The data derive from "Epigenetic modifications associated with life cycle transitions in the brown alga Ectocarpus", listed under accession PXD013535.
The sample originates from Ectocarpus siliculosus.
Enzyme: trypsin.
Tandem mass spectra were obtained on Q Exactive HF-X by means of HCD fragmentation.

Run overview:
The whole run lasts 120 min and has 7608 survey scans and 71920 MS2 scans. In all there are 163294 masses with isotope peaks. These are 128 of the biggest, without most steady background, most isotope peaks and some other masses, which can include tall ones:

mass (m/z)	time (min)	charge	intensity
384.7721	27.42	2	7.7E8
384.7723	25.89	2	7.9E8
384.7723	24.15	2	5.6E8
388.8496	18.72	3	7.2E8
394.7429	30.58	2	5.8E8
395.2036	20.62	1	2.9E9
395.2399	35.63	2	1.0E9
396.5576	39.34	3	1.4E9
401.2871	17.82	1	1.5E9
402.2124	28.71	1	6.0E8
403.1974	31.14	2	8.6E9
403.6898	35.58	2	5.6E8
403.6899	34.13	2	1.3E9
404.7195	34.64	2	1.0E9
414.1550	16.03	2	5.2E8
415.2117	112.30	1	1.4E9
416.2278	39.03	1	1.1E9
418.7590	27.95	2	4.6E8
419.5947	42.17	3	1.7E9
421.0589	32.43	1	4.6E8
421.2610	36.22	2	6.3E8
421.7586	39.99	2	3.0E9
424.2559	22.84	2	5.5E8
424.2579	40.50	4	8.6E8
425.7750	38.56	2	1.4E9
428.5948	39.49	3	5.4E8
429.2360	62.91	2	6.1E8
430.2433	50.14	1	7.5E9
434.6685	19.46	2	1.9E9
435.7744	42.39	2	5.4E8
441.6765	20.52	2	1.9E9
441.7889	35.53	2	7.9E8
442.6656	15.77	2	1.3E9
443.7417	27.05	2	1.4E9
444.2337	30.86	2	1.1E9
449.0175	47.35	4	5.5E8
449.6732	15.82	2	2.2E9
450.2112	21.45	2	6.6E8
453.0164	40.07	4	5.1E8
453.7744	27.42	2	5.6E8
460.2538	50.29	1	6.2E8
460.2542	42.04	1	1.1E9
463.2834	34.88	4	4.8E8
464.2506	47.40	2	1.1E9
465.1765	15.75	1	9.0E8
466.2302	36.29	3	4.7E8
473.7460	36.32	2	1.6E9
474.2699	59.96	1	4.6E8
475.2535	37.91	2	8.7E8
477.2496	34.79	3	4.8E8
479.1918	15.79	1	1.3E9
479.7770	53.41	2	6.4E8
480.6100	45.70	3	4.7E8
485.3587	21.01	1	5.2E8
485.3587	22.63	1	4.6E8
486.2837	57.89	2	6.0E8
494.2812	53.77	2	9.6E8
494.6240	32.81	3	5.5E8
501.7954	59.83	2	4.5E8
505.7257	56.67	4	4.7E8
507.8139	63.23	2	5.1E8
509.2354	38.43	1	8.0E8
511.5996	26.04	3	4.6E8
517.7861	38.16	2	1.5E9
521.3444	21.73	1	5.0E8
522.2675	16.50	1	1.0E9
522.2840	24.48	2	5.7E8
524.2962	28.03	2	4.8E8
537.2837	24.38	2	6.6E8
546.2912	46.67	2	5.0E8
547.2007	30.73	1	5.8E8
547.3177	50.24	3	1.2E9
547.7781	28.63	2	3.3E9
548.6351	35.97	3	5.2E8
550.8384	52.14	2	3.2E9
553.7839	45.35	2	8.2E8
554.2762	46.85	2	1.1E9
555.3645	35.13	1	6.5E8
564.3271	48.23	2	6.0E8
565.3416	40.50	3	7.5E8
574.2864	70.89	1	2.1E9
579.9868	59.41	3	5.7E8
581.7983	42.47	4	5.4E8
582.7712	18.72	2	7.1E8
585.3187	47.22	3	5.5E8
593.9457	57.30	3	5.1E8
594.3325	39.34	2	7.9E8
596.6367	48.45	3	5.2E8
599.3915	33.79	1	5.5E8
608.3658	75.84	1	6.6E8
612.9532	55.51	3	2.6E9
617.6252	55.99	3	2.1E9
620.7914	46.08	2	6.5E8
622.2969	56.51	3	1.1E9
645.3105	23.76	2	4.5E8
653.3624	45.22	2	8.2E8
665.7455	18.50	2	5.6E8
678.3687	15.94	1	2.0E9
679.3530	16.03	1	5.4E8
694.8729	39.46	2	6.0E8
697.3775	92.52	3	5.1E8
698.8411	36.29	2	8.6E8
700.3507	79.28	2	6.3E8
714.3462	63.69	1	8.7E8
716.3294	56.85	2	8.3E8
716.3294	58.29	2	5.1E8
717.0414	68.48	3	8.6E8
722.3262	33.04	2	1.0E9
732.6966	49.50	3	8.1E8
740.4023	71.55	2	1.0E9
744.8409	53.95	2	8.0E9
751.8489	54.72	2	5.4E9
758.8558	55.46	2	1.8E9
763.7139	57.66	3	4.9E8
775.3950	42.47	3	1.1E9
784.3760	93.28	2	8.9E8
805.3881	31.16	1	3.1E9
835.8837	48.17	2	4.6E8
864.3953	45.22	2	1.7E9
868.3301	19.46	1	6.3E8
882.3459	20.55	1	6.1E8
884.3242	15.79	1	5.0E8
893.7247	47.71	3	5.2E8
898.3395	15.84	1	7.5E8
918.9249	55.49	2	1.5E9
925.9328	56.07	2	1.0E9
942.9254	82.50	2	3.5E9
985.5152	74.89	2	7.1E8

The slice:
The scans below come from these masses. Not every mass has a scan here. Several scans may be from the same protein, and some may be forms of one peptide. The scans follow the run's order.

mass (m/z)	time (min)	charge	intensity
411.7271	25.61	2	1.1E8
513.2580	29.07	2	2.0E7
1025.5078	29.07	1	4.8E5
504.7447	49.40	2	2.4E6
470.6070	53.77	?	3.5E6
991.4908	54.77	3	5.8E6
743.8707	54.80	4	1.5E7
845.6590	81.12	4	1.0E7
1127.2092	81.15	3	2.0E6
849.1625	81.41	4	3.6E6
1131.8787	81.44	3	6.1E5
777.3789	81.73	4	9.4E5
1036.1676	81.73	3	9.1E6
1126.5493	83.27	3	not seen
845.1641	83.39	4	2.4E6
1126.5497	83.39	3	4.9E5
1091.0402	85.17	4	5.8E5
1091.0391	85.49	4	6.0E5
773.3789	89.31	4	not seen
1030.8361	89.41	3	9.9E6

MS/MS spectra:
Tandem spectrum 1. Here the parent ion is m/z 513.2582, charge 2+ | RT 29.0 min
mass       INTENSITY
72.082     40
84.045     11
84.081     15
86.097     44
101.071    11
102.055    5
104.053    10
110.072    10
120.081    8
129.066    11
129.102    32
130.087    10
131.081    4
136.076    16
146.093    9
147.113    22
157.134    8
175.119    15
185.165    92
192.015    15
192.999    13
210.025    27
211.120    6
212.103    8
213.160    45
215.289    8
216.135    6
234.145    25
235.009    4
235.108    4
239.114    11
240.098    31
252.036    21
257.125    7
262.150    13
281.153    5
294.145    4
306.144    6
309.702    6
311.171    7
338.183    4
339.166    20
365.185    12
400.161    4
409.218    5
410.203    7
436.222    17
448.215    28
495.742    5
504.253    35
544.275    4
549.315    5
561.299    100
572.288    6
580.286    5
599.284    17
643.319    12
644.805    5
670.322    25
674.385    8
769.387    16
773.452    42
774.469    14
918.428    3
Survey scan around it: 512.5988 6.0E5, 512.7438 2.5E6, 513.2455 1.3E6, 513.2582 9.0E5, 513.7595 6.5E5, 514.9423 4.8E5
What each peak is: y1 147.113 | y2 234.145 | y3 365.185 | y4 436.222 | y5 599.284 | y6 670.322 | y7 769.387 | b2 257.125 | y1-H2O 129.102 | y1-NH3 130.087 | y2-H2O 216.135 | b2-H2O 239.114 | b2-NH3 240.098 | b3-H2O 338.183 | b3-NH3 339.166 | b4-H2O 409.218 | b4-NH3 410.203 | b5-H2O 572.288 | b6-H2O 643.319 | a1 101.071 | prec-H2O²⁺ 504.253 | int AYA 306.144 | imm V 72.082 | imm Q-NH3 84.045 | imm K-NH3 84.081 | imm M 104.053 | imm Y 136.076
Peptide: QQVAYAMSK [confident]
From: a variant or close relative of Ribulose bisphosphate carboxylase small subunit (rbcS, P24395)

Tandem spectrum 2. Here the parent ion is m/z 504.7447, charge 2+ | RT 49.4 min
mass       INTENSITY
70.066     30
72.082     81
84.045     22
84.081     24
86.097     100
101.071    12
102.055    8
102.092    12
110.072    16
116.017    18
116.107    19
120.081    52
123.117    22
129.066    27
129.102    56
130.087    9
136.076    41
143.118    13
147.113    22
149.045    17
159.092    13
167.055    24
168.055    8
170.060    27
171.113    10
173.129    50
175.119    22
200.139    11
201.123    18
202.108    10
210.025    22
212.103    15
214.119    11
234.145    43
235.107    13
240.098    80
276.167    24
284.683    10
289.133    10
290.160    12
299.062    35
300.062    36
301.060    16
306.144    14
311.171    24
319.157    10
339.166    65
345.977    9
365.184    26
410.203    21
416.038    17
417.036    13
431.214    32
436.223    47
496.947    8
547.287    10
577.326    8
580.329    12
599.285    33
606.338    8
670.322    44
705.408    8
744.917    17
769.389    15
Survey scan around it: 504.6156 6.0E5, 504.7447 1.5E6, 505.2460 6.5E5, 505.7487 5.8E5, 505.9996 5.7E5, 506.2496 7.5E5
Against scan 1, this peptide measures about 17.03 Da lighter. Recurring here: scan 1's y1, y2, y3, y4, y5, y6 and y7. Shifted by that mass: that scan's b2 to 240.098.
What each peak is: y1 147.113 | y2 234.145 | y3 365.184 | y4 436.223 | y5 599.285 | y6 670.322 | y7 769.389 | b2 240.098 | b3 339.166 | b4 410.203 | y1-H2O 129.102 | y1-NH3 130.087 | a1 84.045 | a2 212.103 | a3 311.171 | int AYA 306.144 | imm V 72.082 | imm K-NH3 84.081 | imm Q 101.071 | imm Y 136.076
Peptide: (pyro)-QQVAYAMSK [confident]
From: a variant or close relative of Ribulose bisphosphate carboxylase small subunit (rbcS, P24395)

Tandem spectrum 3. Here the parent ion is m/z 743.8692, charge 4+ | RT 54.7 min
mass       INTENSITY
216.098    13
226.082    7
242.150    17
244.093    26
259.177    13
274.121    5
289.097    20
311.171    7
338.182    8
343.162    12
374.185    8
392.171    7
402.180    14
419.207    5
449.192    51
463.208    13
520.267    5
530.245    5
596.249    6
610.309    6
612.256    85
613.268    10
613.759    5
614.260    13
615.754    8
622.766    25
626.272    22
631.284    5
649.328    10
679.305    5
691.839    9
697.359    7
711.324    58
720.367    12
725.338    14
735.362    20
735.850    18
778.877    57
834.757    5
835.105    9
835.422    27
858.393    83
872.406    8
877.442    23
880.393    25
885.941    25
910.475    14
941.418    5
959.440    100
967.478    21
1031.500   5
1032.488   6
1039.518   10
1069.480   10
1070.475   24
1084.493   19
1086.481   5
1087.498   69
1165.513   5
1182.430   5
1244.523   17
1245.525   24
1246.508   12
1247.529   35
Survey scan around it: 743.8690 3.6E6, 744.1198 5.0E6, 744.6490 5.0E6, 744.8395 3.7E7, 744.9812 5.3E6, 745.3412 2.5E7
What each peak is: y2 338.182 | y11²⁺ 610.309 | y12²⁺ 691.839 | y13²⁺ 735.362 | y14²⁺ 778.877 | y15²⁺ 835.422 | y16²⁺ 885.941 | y17²⁺ 967.478 | y18²⁺ 1031.500 | y22³⁺ 834.757 | y24³⁺ 910.475 | b2 244.093 | b3 343.162 | b9 1039.518 | b9²⁺ 520.267 | b15²⁺ 877.442 | y9-NH3 1032.488 | b2-H2O 226.082 | a2 216.098
Peptide: NEVQGRNIQYTISSYAVQARPSGDRY [fairly confident]
From: a variant or close relative of Ribulose bisphosphate carboxylase small subunit (rbcS, P24395)

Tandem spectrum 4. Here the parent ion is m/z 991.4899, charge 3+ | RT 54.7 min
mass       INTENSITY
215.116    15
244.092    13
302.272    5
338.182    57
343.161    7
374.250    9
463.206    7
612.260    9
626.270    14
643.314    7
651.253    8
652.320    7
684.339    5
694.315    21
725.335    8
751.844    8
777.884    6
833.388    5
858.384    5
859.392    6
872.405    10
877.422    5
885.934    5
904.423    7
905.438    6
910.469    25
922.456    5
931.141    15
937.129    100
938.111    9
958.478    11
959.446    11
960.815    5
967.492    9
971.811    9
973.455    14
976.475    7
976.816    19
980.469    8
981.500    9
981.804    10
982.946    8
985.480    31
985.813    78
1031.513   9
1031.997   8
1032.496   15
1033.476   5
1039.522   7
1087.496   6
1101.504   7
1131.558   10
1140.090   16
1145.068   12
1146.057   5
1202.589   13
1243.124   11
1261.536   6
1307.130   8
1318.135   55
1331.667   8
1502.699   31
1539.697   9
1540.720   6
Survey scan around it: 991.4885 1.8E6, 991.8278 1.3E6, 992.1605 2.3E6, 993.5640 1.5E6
The same neutral mass as scan 3, in a different charge state and at about the same time. Recurring here: that scan's b2, b3, b9, b15²⁺, y2, y16²⁺, y17²⁺ and y18²⁺.
What each peak is: y2 338.182 | y6 694.315 | y16²⁺ 885.934 | y17²⁺ 967.492 | y18²⁺ 1031.513 | y20²⁺ 1145.068 | b2 244.092 | b3 343.161 | b6 684.339 | b9 1039.522 | b10 1202.589 | b11²⁺ 652.320 | b15²⁺ 877.422 | b20²⁺ 1140.090 | b24²⁺ 1318.135 | y7-NH3 833.388 | y8-NH3 904.423 | y9-NH3 1032.496 | y10-NH3 1131.558 | y14-NH3 1539.697 | y17-H2O²⁺ 958.478 | y22-NH3²⁺ 1243.124 | y23-NH3²⁺ 1307.130 | b11-H2O²⁺ 643.314 | prec-H2O³⁺ 985.480 | prec-NH3³⁺ 985.813
Peptide: NEVQGRNIQYTISSYAVQARPSGDRY [fairly confident]
From: a variant or close relative of Ribulose bisphosphate carboxylase small subunit (rbcS, P24395)

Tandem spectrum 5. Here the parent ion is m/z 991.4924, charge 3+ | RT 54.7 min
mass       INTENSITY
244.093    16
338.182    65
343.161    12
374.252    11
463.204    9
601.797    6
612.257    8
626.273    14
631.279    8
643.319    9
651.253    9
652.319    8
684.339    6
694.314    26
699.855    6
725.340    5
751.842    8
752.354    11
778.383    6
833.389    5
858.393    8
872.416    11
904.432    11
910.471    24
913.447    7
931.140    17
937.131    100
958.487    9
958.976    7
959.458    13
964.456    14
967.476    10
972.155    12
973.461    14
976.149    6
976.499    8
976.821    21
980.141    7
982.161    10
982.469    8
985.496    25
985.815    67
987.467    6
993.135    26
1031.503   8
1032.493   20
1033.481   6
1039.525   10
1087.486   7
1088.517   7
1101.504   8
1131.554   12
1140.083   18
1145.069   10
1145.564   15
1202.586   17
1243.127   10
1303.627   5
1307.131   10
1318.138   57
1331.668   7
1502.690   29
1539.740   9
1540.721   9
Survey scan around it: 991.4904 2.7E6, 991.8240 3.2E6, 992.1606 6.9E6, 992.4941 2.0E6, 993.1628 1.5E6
The same precursor as scan 4 and at about the same time. Recurring here: scan 4's b11²⁺, b20²⁺, b24²⁺, y2, y6, y17²⁺, y18²⁺ and y20²⁺.
What each peak is: y2 338.182 | y6 694.314 | y17²⁺ 967.476 | y18²⁺ 1031.503 | y20²⁺ 1145.069 | b2 244.093 | b3 343.161 | b6 684.339 | b9 1039.525 | b10 1202.586 | b10²⁺ 601.797 | b11 1303.627 | b11²⁺ 652.319 | b20²⁺ 1140.083 | b24²⁺ 1318.138 | y7-NH3 833.389 | y8-NH3 904.432 | y9-NH3 1032.493 | y10-NH3 1131.554 | y14-NH3 1539.740 | y17-NH3²⁺ 958.976 | y22-NH3²⁺ 1243.127 | y23-NH3²⁺ 1307.131 | b11-H2O²⁺ 643.319 | b12-H2O²⁺ 699.855 | prec-H2O³⁺ 985.496 | prec-NH3³⁺ 985.815 | y20²⁺ isotope 1145.564
Peptide: NEVQGRNIQYTISSYAVQARPSGDRY [fairly confident]
From: a variant or close relative of Ribulose bisphosphate carboxylase small subunit (rbcS, P24395)

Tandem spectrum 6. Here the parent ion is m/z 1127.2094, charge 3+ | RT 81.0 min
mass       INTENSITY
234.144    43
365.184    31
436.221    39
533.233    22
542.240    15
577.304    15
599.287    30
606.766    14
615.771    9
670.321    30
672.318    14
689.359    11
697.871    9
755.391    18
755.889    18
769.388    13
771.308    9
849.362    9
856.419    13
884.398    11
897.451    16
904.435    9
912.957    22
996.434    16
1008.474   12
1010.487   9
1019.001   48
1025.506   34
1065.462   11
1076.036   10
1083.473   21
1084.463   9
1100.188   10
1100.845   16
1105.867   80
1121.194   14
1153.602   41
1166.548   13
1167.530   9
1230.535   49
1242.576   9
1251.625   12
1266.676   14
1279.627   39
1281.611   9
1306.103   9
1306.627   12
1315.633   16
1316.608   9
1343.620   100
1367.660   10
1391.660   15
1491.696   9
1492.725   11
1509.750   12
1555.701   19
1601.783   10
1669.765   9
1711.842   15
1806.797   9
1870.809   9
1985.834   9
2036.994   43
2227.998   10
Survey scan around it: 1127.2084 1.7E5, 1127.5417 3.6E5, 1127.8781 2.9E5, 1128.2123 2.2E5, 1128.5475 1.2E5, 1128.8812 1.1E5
Against scan 1, the neutral mass is about 2354.10 Da heavier. Shared peaks include scan 1's y2, y3, y4, y5, y6 and y7.
What each peak is: y2 234.144 | y3 365.184 | y4 436.221 | y5 599.287 | y6 670.321 | y7 769.388 | y8 897.451 | y9 1025.506 | y10 1153.602 | y10²⁺ 577.304 | y11 1266.676 | y12²⁺ 697.871 | y13 1509.750 | y13²⁺ 755.391 | y15 1711.842 | y15²⁺ 856.419 | y16²⁺ 912.957 | y18 2036.994 | y18²⁺ 1019.001 | b7 849.362 | b8 996.434 | b9 1083.473 | b9²⁺ 542.240 | b10 1230.535 | b10²⁺ 615.771 | b11 1343.620 | b11²⁺ 672.318 | b13 1555.701 | b22²⁺ 1306.103 | y9-NH3 1008.474 | y12-NH3²⁺ 689.359 | y13-NH3 1492.725 | y16-NH3²⁺ 904.435 | y18-NH3²⁺ 1010.487 | b9-H2O 1065.462 | b9-H2O²⁺ 533.233 | b10-H2O²⁺ 606.766 | b11-CH4SO 1279.627 | b13-CH4SO 1491.696 | a11 1315.633 | prec-CH4SO³⁺ 1105.867 | prec-H2O³⁺ 1121.194 | y13²⁺ isotope 755.889
Peptide: M(ox)RVTQGC(cam)FSFLPDLSDDQIKQQVAYAMSK [confident]
From: a variant or close relative of Ribulose bisphosphate carboxylase small subunit (rbcS, P24395)

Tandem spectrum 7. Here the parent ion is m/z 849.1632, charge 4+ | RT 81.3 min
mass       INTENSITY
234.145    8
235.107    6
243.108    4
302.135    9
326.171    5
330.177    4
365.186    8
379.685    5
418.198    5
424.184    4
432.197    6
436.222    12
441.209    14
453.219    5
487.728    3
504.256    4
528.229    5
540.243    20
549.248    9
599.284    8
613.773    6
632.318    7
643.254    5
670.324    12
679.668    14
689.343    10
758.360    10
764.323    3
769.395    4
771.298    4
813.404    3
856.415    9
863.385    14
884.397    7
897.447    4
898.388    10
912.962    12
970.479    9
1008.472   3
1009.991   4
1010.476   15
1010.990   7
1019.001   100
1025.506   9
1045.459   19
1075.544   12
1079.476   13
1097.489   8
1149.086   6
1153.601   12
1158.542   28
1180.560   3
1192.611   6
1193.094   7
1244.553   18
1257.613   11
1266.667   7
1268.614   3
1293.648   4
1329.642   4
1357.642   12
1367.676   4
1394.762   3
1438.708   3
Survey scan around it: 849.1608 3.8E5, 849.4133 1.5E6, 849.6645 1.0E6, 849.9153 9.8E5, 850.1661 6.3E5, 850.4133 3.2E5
Against scan 6, this peptide measures about 14.02 Da heavier. The peaks in common include that scan's y6, y7, y8, y9, y10, y15²⁺, y16²⁺ and y18²⁺. Moved by the same mass, divided by the ion's charge: scan 6's b7 to 863.385, b9 to 1097.489, b9²⁺ to 549.248, b10 to 1244.553, b11 to 1357.642.
What each peak is: y2 234.145 | y3 365.186 | y4 436.222 | y5 599.284 | y6 670.324 | y7 769.395 | y8 897.447 | y9 1025.506 | y10 1153.601 | y12 1394.762 | y15²⁺ 856.415 | y16²⁺ 912.962 | y17²⁺ 970.479 | y18²⁺ 1019.001 | y18³⁺ 679.668 | y19²⁺ 1075.544 | y20²⁺ 1149.086 | b7 863.385 | b7²⁺ 432.197 | b9 1097.489 | b9²⁺ 549.248 | b10 1244.553 | b11 1357.642 | b26³⁺ 1010.476 | y9-NH3 1008.472 | y9-H2O²⁺ 504.256 | y18-H2O²⁺ 1009.991 | y22-NH3²⁺ 1257.613 | b9-H2O 1079.476 | b9-H2O²⁺ 540.243 | b10-CH4SO 1180.560 | b10-H2O²⁺ 613.773 | b11-CH4SO 1293.648 | a11 1329.642 | int FS 235.107 | int LPD 326.171 | int PDLSD 528.229 | int PDLSDD 643.254
Peptide: M(ox)R(me)VTQGC(cam)FSFLPDLSDDQIKQQVAYAMSK [confident]
From: a variant or close relative of Ribulose bisphosphate carboxylase small subunit (rbcS, P24395)

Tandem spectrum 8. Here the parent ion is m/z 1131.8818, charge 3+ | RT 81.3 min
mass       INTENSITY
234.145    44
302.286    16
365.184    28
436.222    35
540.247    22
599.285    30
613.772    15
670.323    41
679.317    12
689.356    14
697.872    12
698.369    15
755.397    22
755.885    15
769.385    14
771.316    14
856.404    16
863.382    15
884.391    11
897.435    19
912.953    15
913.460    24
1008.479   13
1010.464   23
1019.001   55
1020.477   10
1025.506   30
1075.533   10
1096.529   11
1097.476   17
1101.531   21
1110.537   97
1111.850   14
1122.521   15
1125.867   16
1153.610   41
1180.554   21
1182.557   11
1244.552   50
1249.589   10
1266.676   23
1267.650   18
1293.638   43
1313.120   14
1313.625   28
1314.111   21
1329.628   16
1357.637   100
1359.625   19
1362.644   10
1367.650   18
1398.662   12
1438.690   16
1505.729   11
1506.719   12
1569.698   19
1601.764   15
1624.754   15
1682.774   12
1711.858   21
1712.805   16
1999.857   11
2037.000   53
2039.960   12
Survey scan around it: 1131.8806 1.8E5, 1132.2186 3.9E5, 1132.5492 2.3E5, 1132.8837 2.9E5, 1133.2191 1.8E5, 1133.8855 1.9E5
The same neutral mass as scan 7, at another charge and at about the same time. Shared peaks include that scan's y7, y8, y9, y10, y15²⁺, y16²⁺, y18²⁺ and y19²⁺.
What each peak is: y2 234.145 | y3 365.184 | y4 436.222 | y5 599.285 | y6 670.323 | y7 769.385 | y8 897.435 | y9 1025.506 | y10 1153.610 | y11 1266.676 | y12²⁺ 697.872 | y13²⁺ 755.397 | y15 1711.858 | y15²⁺ 856.404 | y16²⁺ 912.953 | y18 2037.000 | y18²⁺ 1019.001 | y19²⁺ 1075.533 | y25²⁺ 1438.690 | b7 863.382 | b8 1010.464 | b9 1097.476 | b10 1244.552 | b11 1357.637 | b11²⁺ 679.317 | b13 1569.698 | b14 1682.774 | b17 1999.857 | b22²⁺ 1313.120 | b23²⁺ 1362.644 | y9-NH3 1008.479 | y12-NH3²⁺ 689.356 | b9-H2O²⁺ 540.247 | b10-CH4SO 1180.554 | b10-H2O²⁺ 613.772 | b11-CH4SO 1293.638 | b26-NH3²⁺ 1506.719 | prec-CH4SO³⁺ 1110.537 | prec-H2O³⁺ 1125.867 | y12²⁺ isotope 698.369 | y16²⁺ isotope 913.460 | b22²⁺ isotope 1313.625
Peptide: M(ox)R(me)VTQGC(cam)FSFLPDLSDDQIKQQVAYAMSK [confident]
From: a variant or close relative of Ribulose bisphosphate carboxylase small subunit (rbcS, P24395)

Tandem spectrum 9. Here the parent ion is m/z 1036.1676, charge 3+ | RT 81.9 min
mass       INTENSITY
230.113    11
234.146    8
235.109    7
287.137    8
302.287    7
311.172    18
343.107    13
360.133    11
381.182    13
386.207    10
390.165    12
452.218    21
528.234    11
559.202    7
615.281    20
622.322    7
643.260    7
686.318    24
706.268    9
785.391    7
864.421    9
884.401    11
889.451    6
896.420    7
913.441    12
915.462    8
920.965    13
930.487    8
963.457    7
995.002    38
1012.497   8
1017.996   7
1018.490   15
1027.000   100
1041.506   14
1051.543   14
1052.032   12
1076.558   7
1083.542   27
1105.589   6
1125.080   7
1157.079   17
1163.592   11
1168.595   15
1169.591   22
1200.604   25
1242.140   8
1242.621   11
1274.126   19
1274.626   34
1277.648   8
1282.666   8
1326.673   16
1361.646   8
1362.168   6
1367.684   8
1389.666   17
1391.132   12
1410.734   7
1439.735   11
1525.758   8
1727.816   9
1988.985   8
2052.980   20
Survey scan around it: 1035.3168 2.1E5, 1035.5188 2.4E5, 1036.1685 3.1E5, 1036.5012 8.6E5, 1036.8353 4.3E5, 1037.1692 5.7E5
What each peak is: y2 234.146 | y3 381.182 | y4 452.218 | y5 615.281 | y6 686.318 | y7 785.391 | y8 913.441 | y9 1041.506 | y10 1169.591 | y11 1282.666 | y12 1410.734 | y13 1525.758 | y15 1727.816 | y15²⁺ 864.421 | y16²⁺ 920.965 | y24²⁺ 1389.666 | b4 386.207 | y6-CH4SO 622.322 | y8-NH3 896.420 | b3-H2O 311.172 | b5-H2O 528.234 | b12-H2O 1361.646 | int TQG 287.137
Peptide: VTQGC(cam)FSFLPD(me)LSDDQIKQQVAYAM(ox)SK [confident]
From: a variant or close relative of Ribulose bisphosphate carboxylase small subunit (rbcS, P24395)

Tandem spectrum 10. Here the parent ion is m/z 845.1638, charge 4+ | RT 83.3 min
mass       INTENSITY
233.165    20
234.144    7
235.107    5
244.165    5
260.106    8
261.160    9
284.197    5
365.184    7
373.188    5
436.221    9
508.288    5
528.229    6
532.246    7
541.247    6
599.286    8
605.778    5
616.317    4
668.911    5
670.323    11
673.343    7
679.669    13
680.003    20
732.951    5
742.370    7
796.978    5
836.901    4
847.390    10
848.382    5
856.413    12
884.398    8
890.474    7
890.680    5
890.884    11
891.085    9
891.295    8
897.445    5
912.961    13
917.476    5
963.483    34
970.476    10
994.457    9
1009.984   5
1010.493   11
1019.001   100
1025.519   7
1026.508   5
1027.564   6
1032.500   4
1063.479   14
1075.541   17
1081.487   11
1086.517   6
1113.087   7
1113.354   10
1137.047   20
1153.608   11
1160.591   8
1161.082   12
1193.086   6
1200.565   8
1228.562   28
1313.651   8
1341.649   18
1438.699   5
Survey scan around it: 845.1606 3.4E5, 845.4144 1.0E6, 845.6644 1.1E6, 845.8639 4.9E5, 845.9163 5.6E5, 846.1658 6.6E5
Compared with scan 8, the neutral mass is about 16.00 Da lighter. The peaks in common include that scan's y6, y8, y9, y10, y15²⁺, y16²⁺, y18²⁺ and y19²⁺. Moved by the same mass: scan 8's b7 to 847.390, b8 to 994.457, b9 to 1081.487, b10 to 1228.562, b11 to 1341.649.
What each peak is: y2 234.144 | y3 365.184 | y4 436.221 | y5 599.286 | y6 670.323 | y8 897.445 | y9 1025.519 | y10 1153.608 | y15²⁺ 856.413 | y16²⁺ 912.961 | y17²⁺ 970.476 | y18²⁺ 1019.001 | y18³⁺ 679.669 | y19²⁺ 1075.541 | b7 847.390 | b8 994.457 | b9 1081.487 | b9²⁺ 541.247 | b10 1228.562 | b11 1341.649 | b12 1438.699 | y18-H2O²⁺ 1009.984 | y18-NH3²⁺ 1010.493 | b9-H2O 1063.479 | b9-H2O²⁺ 532.246 | b10-H2O²⁺ 605.778 | a10 1200.565 | a11 1313.651 | int FL-CO 233.165 | int FS 235.107 | int FL 261.160 | int PDLSD 528.229 | y18³⁺ isotope 680.003
Peptide: MR(me)VTQGC(cam)FSFLPDLSDDQIKQQVAYAMSK [confident]
From: a variant or close relative of Ribulose bisphosphate carboxylase small subunit (rbcS, P24395)

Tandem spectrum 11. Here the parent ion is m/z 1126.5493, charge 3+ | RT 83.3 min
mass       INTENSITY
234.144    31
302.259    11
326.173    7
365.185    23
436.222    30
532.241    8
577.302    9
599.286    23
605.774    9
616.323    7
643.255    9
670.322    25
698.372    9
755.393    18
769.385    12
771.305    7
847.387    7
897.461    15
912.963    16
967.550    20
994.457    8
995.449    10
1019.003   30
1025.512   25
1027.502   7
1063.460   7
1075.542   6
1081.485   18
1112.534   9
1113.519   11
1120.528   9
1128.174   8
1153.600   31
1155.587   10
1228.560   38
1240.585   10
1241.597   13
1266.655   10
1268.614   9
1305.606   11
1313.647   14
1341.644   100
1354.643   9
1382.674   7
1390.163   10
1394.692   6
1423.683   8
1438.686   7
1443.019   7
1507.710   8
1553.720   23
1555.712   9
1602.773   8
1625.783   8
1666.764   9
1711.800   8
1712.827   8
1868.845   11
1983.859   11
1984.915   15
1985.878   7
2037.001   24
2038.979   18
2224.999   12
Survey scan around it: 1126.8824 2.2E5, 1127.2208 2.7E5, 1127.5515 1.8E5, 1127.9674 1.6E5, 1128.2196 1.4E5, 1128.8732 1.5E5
Same neutral mass as scan 10, in a different charge state and at about the same time. Recurring here: scan 10's y5, y6, y8, y9, y10, y16²⁺, y18²⁺ and y19²⁺.
What each peak is: y2 234.144 | y3 365.185 | y4 436.222 | y5 599.286 | y6 670.322 | y7 769.385 | y8 897.461 | y9 1025.512 | y10 1153.600 | y10²⁺ 577.302 | y13²⁺ 755.393 | y15 1711.800 | y16²⁺ 912.963 | y18 2037.001 | y18²⁺ 1019.003 | y19²⁺ 1075.542 | b7 847.387 | b8 994.457 | b9 1081.485 | b10 1228.560 | b11 1341.644 | b12 1438.686 | b13 1553.720 | b16 1868.845 | b17 1983.859 | b19 2224.999 | b23²⁺ 1354.643 | b24²⁺ 1390.163 | b9-H2O²⁺ 532.241 | b10-H2O²⁺ 605.774 | a11 1313.647 | prec-H2O³⁺ 1120.528 | int LPD 326.173 | int PDLSDD 643.255
Peptide: MR(me)VTQGC(cam)FSFLPDLSDDQIKQQVAYAMSK [confident]
From: a variant or close relative of Ribulose bisphosphate carboxylase small subunit (rbcS, P24395)

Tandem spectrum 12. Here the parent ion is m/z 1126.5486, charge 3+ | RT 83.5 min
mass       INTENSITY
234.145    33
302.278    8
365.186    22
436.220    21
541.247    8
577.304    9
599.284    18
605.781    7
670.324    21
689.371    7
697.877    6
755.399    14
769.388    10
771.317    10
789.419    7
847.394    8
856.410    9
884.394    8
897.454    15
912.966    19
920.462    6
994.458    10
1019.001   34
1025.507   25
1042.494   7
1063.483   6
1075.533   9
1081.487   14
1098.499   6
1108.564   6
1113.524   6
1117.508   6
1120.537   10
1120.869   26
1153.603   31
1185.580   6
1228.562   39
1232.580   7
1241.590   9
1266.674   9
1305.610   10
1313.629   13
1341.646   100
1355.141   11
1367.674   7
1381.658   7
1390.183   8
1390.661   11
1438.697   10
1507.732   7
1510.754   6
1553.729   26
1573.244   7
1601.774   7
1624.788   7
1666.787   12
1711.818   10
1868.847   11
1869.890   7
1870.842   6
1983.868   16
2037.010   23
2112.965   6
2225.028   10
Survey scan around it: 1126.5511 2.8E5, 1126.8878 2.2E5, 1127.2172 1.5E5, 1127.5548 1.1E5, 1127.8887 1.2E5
The same precursor as scan 11 and at about the same time. The peaks in common include scan 11's y10, y10²⁺, y13²⁺, y15, y16²⁺, y18, y18²⁺ and y19²⁺.
What each peak is: y2 234.145 | y3 365.186 | y4 436.220 | y5 599.284 | y6 670.324 | y7 769.388 | y8 897.454 | y9 1025.507 | y10 1153.603 | y10²⁺ 577.304 | y11 1266.674 | y12²⁺ 697.877 | y13²⁺ 755.399 | y14 1624.788 | y15 1711.818 | y15²⁺ 856.410 | y16²⁺ 912.966 | y18 2037.010 | y18²⁺ 1019.001 | y19²⁺ 1075.533 | b7 847.394 | b8 994.458 | b9 1081.487 | b9²⁺ 541.247 | b10 1228.562 | b11 1341.646 | b12 1438.697 | b13 1553.729 | b14 1666.787 | b16 1868.847 | b17 1983.868 | b19 2225.028 | b24²⁺ 1390.183 | y12-NH3²⁺ 689.371 | b9-H2O 1063.483 | b10-H2O²⁺ 605.781 | b21-NH3²⁺ 1232.580 | b24-NH3²⁺ 1381.658 | prec-H2O³⁺ 1120.537 | prec-NH3³⁺ 1120.869
Peptide: MR(me)VTQGC(cam)FSFLPDLSDDQIKQQVAYAMSK [confident]
From: a variant or close relative of Ribulose bisphosphate carboxylase small subunit (rbcS, P24395)

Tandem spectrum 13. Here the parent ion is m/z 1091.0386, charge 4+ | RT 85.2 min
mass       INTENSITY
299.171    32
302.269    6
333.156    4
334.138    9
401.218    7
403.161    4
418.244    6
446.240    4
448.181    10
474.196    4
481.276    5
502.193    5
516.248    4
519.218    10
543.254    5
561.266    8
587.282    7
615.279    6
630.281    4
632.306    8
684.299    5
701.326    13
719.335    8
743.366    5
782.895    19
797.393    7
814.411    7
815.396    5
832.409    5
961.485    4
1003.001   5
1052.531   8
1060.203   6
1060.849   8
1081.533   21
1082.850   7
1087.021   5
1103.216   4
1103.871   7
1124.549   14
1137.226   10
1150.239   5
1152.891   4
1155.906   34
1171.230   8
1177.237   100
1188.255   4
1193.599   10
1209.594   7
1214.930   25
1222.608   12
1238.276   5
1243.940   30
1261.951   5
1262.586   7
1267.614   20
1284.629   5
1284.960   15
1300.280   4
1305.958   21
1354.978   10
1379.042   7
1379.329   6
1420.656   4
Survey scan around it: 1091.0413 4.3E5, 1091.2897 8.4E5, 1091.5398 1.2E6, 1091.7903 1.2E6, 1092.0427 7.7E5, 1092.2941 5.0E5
What each peak is: y13²⁺ 782.895 | y17²⁺ 1003.001 | y26³⁺ 1052.531 | y27³⁺ 1081.533 | y28³⁺ 1124.549 | y30³⁺ 1177.237 | y31³⁺ 1214.930 | y32³⁺ 1243.940 | y33³⁺ 1267.614 | y34³⁺ 1305.958 | y35³⁺ 1354.978 | b3 299.171 | b4 446.240 | b5 561.266 | b6 632.306 | b7 719.335 | b8 832.409 | b5-H2O 543.254 | b6-NH3 615.279 | b7-H2O 701.326 | b8-H2O 814.411 | b8-NH3 815.396 | a4 418.244 | int NAF 333.156 | int AFD 334.138 | int NAFD 448.181
Peptide: INAFDASIGTESC(cam)VM(ox)SFIVQR(me)PITEPGFYLERNEVQGR [fairly confident]
From: a variant or close relative of Ribulose bisphosphate carboxylase small subunit (rbcS, P24395)

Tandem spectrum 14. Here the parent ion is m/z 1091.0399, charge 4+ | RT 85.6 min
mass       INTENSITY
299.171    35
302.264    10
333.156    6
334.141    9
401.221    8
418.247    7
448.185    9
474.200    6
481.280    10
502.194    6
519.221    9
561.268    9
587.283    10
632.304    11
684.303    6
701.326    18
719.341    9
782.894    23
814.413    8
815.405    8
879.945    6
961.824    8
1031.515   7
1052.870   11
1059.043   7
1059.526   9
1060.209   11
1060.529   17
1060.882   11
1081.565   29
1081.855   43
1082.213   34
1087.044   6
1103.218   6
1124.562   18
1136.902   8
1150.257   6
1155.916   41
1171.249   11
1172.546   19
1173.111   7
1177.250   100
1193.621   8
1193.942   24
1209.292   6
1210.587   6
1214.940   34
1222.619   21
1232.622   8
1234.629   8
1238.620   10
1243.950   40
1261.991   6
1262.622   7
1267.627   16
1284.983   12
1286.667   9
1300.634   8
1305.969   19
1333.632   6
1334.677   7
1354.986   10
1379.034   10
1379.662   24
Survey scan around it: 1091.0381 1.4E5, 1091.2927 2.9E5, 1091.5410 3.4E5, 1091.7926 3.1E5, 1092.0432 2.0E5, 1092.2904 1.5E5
The same precursor as scan 13 and at about the same time. Recurring here: that scan's y13²⁺, y28³⁺, y30³⁺, y31³⁺, y32³⁺, y33³⁺, y34³⁺ and y35³⁺.
What each peak is: y13²⁺ 782.894 | y28³⁺ 1124.562 | y30³⁺ 1177.250 | y31³⁺ 1214.940 | y32³⁺ 1243.950 | y33³⁺ 1267.627 | y34³⁺ 1305.969 | y35³⁺ 1354.986 | b3 299.171 | b5 561.268 | b6 632.304 | b7 719.341 | b24²⁺ 1334.677 | b7-H2O 701.326 | b8-H2O 814.413 | b8-NH3 815.405 | int NAF 333.156 | int AFD 334.141 | int NAFD 448.185
Peptide: INAFDASIGTESC(cam)VM(ox)SFIVQR(me)PITEPGFYLERNEVQGR [tentative]
From: a variant or close relative of Ribulose bisphosphate carboxylase small subunit (rbcS, P24395), if the peptide is right

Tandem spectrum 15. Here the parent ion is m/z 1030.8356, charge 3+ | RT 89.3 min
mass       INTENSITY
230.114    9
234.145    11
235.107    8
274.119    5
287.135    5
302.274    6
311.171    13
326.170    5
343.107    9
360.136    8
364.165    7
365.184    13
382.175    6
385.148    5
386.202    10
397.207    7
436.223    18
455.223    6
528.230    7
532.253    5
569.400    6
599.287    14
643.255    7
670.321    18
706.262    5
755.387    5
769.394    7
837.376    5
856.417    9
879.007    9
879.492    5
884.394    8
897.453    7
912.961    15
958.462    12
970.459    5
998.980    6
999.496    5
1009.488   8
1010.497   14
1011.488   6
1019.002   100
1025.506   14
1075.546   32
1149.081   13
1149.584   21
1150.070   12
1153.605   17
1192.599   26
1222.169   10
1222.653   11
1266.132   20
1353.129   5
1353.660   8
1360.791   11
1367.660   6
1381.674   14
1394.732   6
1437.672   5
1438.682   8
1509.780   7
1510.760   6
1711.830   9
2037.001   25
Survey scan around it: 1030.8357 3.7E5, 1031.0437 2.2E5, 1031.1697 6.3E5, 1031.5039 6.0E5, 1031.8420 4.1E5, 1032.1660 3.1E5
Against scan 9, the neutral mass is about 16.00 Da lighter. Recurring here: that scan's b4 and y2. Shifted by that mass: that scan's y3 to 365.184, y4 to 436.223, y5 to 599.287, y6 to 670.321, y7 to 769.394.
What each peak is: y2 234.145 | y3 365.184 | y4 436.223 | y5 599.287 | y6 670.321 | y7 769.394 | y8 897.453 | y9 1025.506 | y10 1153.605 | y12 1394.732 | y13 1509.780 | y13²⁺ 755.387 | y15 1711.830 | y15²⁺ 856.417 | y16²⁺ 912.961 | y23²⁺ 1353.129 | y24²⁺ 1381.674 | b4 386.202 | b3-H2O 311.171 | b5-H2O 528.230 | int TQG 287.135 | int FSF-H2O 364.165 | int FSF 382.175
Peptide: VTQGC(cam)FSFLPD(me)LSDDQIKQQVAYAMSK [confident]
From: a variant or close relative of Ribulose bisphosphate carboxylase small subunit (rbcS, P24395)

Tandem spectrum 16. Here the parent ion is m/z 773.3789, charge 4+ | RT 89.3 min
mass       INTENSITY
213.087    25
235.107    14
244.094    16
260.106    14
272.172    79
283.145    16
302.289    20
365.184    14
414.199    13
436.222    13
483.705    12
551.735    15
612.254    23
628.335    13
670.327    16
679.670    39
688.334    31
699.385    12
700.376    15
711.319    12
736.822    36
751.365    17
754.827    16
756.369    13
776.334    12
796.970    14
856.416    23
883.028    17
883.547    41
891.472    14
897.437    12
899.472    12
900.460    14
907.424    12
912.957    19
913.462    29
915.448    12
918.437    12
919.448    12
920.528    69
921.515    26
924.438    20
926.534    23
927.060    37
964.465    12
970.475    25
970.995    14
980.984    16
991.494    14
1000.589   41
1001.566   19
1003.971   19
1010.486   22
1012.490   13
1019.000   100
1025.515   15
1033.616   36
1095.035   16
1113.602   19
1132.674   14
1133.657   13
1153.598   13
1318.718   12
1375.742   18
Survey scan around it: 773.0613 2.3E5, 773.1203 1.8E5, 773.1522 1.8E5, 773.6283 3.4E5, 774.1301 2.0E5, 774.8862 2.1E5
What each peak is: y3 365.184 | y4 436.222 | y6 670.327 | y8 897.437 | y9 1025.515 | y10 1153.598 | y15²⁺ 856.416 | y16²⁺ 912.957 | y16²⁺ isotope 913.462
Peptide: VTQGC(cam)FSFLPD(me)LSDDQIKQQVAYAMSK [doubtful] or VTQGC(cam)FSFLPDLSDDQIK(me)QQVAYAMSK [doubtful]
Too few site-determining ions to place the modification firmly.
From: a variant or close relative of Ribulose bisphosphate carboxylase small subunit (rbcS, P24395), if the peptide is right

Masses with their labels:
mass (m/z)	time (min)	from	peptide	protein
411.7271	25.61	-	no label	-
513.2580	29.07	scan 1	QQVAYAMSK	a variant or close relative of rbcS
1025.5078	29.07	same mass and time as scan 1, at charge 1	QQVAYAMSK	a variant or close relative of rbcS
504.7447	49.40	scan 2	(pyro)-QQVAYAMSK	a variant or close relative of rbcS
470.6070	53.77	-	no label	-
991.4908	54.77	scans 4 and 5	NEVQGRNIQYTISSYAVQARPSGDRY	a variant or close relative of rbcS
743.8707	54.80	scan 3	NEVQGRNIQYTISSYAVQARPSGDRY	a variant or close relative of rbcS
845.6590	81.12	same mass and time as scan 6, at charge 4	M(ox)RVTQGC(cam)FSFLPDLSDDQIKQQVAYAMSK	a variant or close relative of rbcS
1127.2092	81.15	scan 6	M(ox)RVTQGC(cam)FSFLPDLSDDQIKQQVAYAMSK	a variant or close relative of rbcS
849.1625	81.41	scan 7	M(ox)R(me)VTQGC(cam)FSFLPDLSDDQIKQQVAYAMSK	a variant or close relative of rbcS
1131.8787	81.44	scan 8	M(ox)R(me)VTQGC(cam)FSFLPDLSDDQIKQQVAYAMSK	a variant or close relative of rbcS
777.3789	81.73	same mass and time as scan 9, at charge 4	VTQGC(cam)FSFLPD(me)LSDDQIKQQVAYAM(ox)SK	a variant or close relative of rbcS
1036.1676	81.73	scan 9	VTQGC(cam)FSFLPD(me)LSDDQIKQQVAYAM(ox)SK	a variant or close relative of rbcS
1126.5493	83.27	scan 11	MR(me)VTQGC(cam)FSFLPDLSDDQIKQQVAYAMSK	a variant or close relative of rbcS
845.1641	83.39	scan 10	MR(me)VTQGC(cam)FSFLPDLSDDQIKQQVAYAMSK	a variant or close relative of rbcS
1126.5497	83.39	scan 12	MR(me)VTQGC(cam)FSFLPDLSDDQIKQQVAYAMSK	a variant or close relative of rbcS
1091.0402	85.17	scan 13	INAFDASIGTESC(cam)VM(ox)SFIVQR(me)PITEPGFYLERNEVQGR	a variant or close relative of rbcS
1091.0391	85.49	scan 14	INAFDASIGTESC(cam)VM(ox)SFIVQR(me)PITEPGFYLERNEVQGR (uncertain)	a variant or close relative of rbcS, if the peptide is right
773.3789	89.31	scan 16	VTQGC(cam)FSFLPD(me)LSDDQIKQQVAYAMSK (only a guess)	a variant or close relative of rbcS, if the peptide is right
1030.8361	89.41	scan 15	VTQGC(cam)FSFLPD(me)LSDDQIKQQVAYAMSK	a variant or close relative of rbcS

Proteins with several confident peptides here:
- Scans 1, 2, 3, 4, 5, 6, 7, 8, 9, 10, 11, 12, 13 and 15: 5 peptides of Ribulose bisphosphate carboxylase small subunit (rbcS, P24395) or of its close relatives. Scans 14 and 16 may belong here too.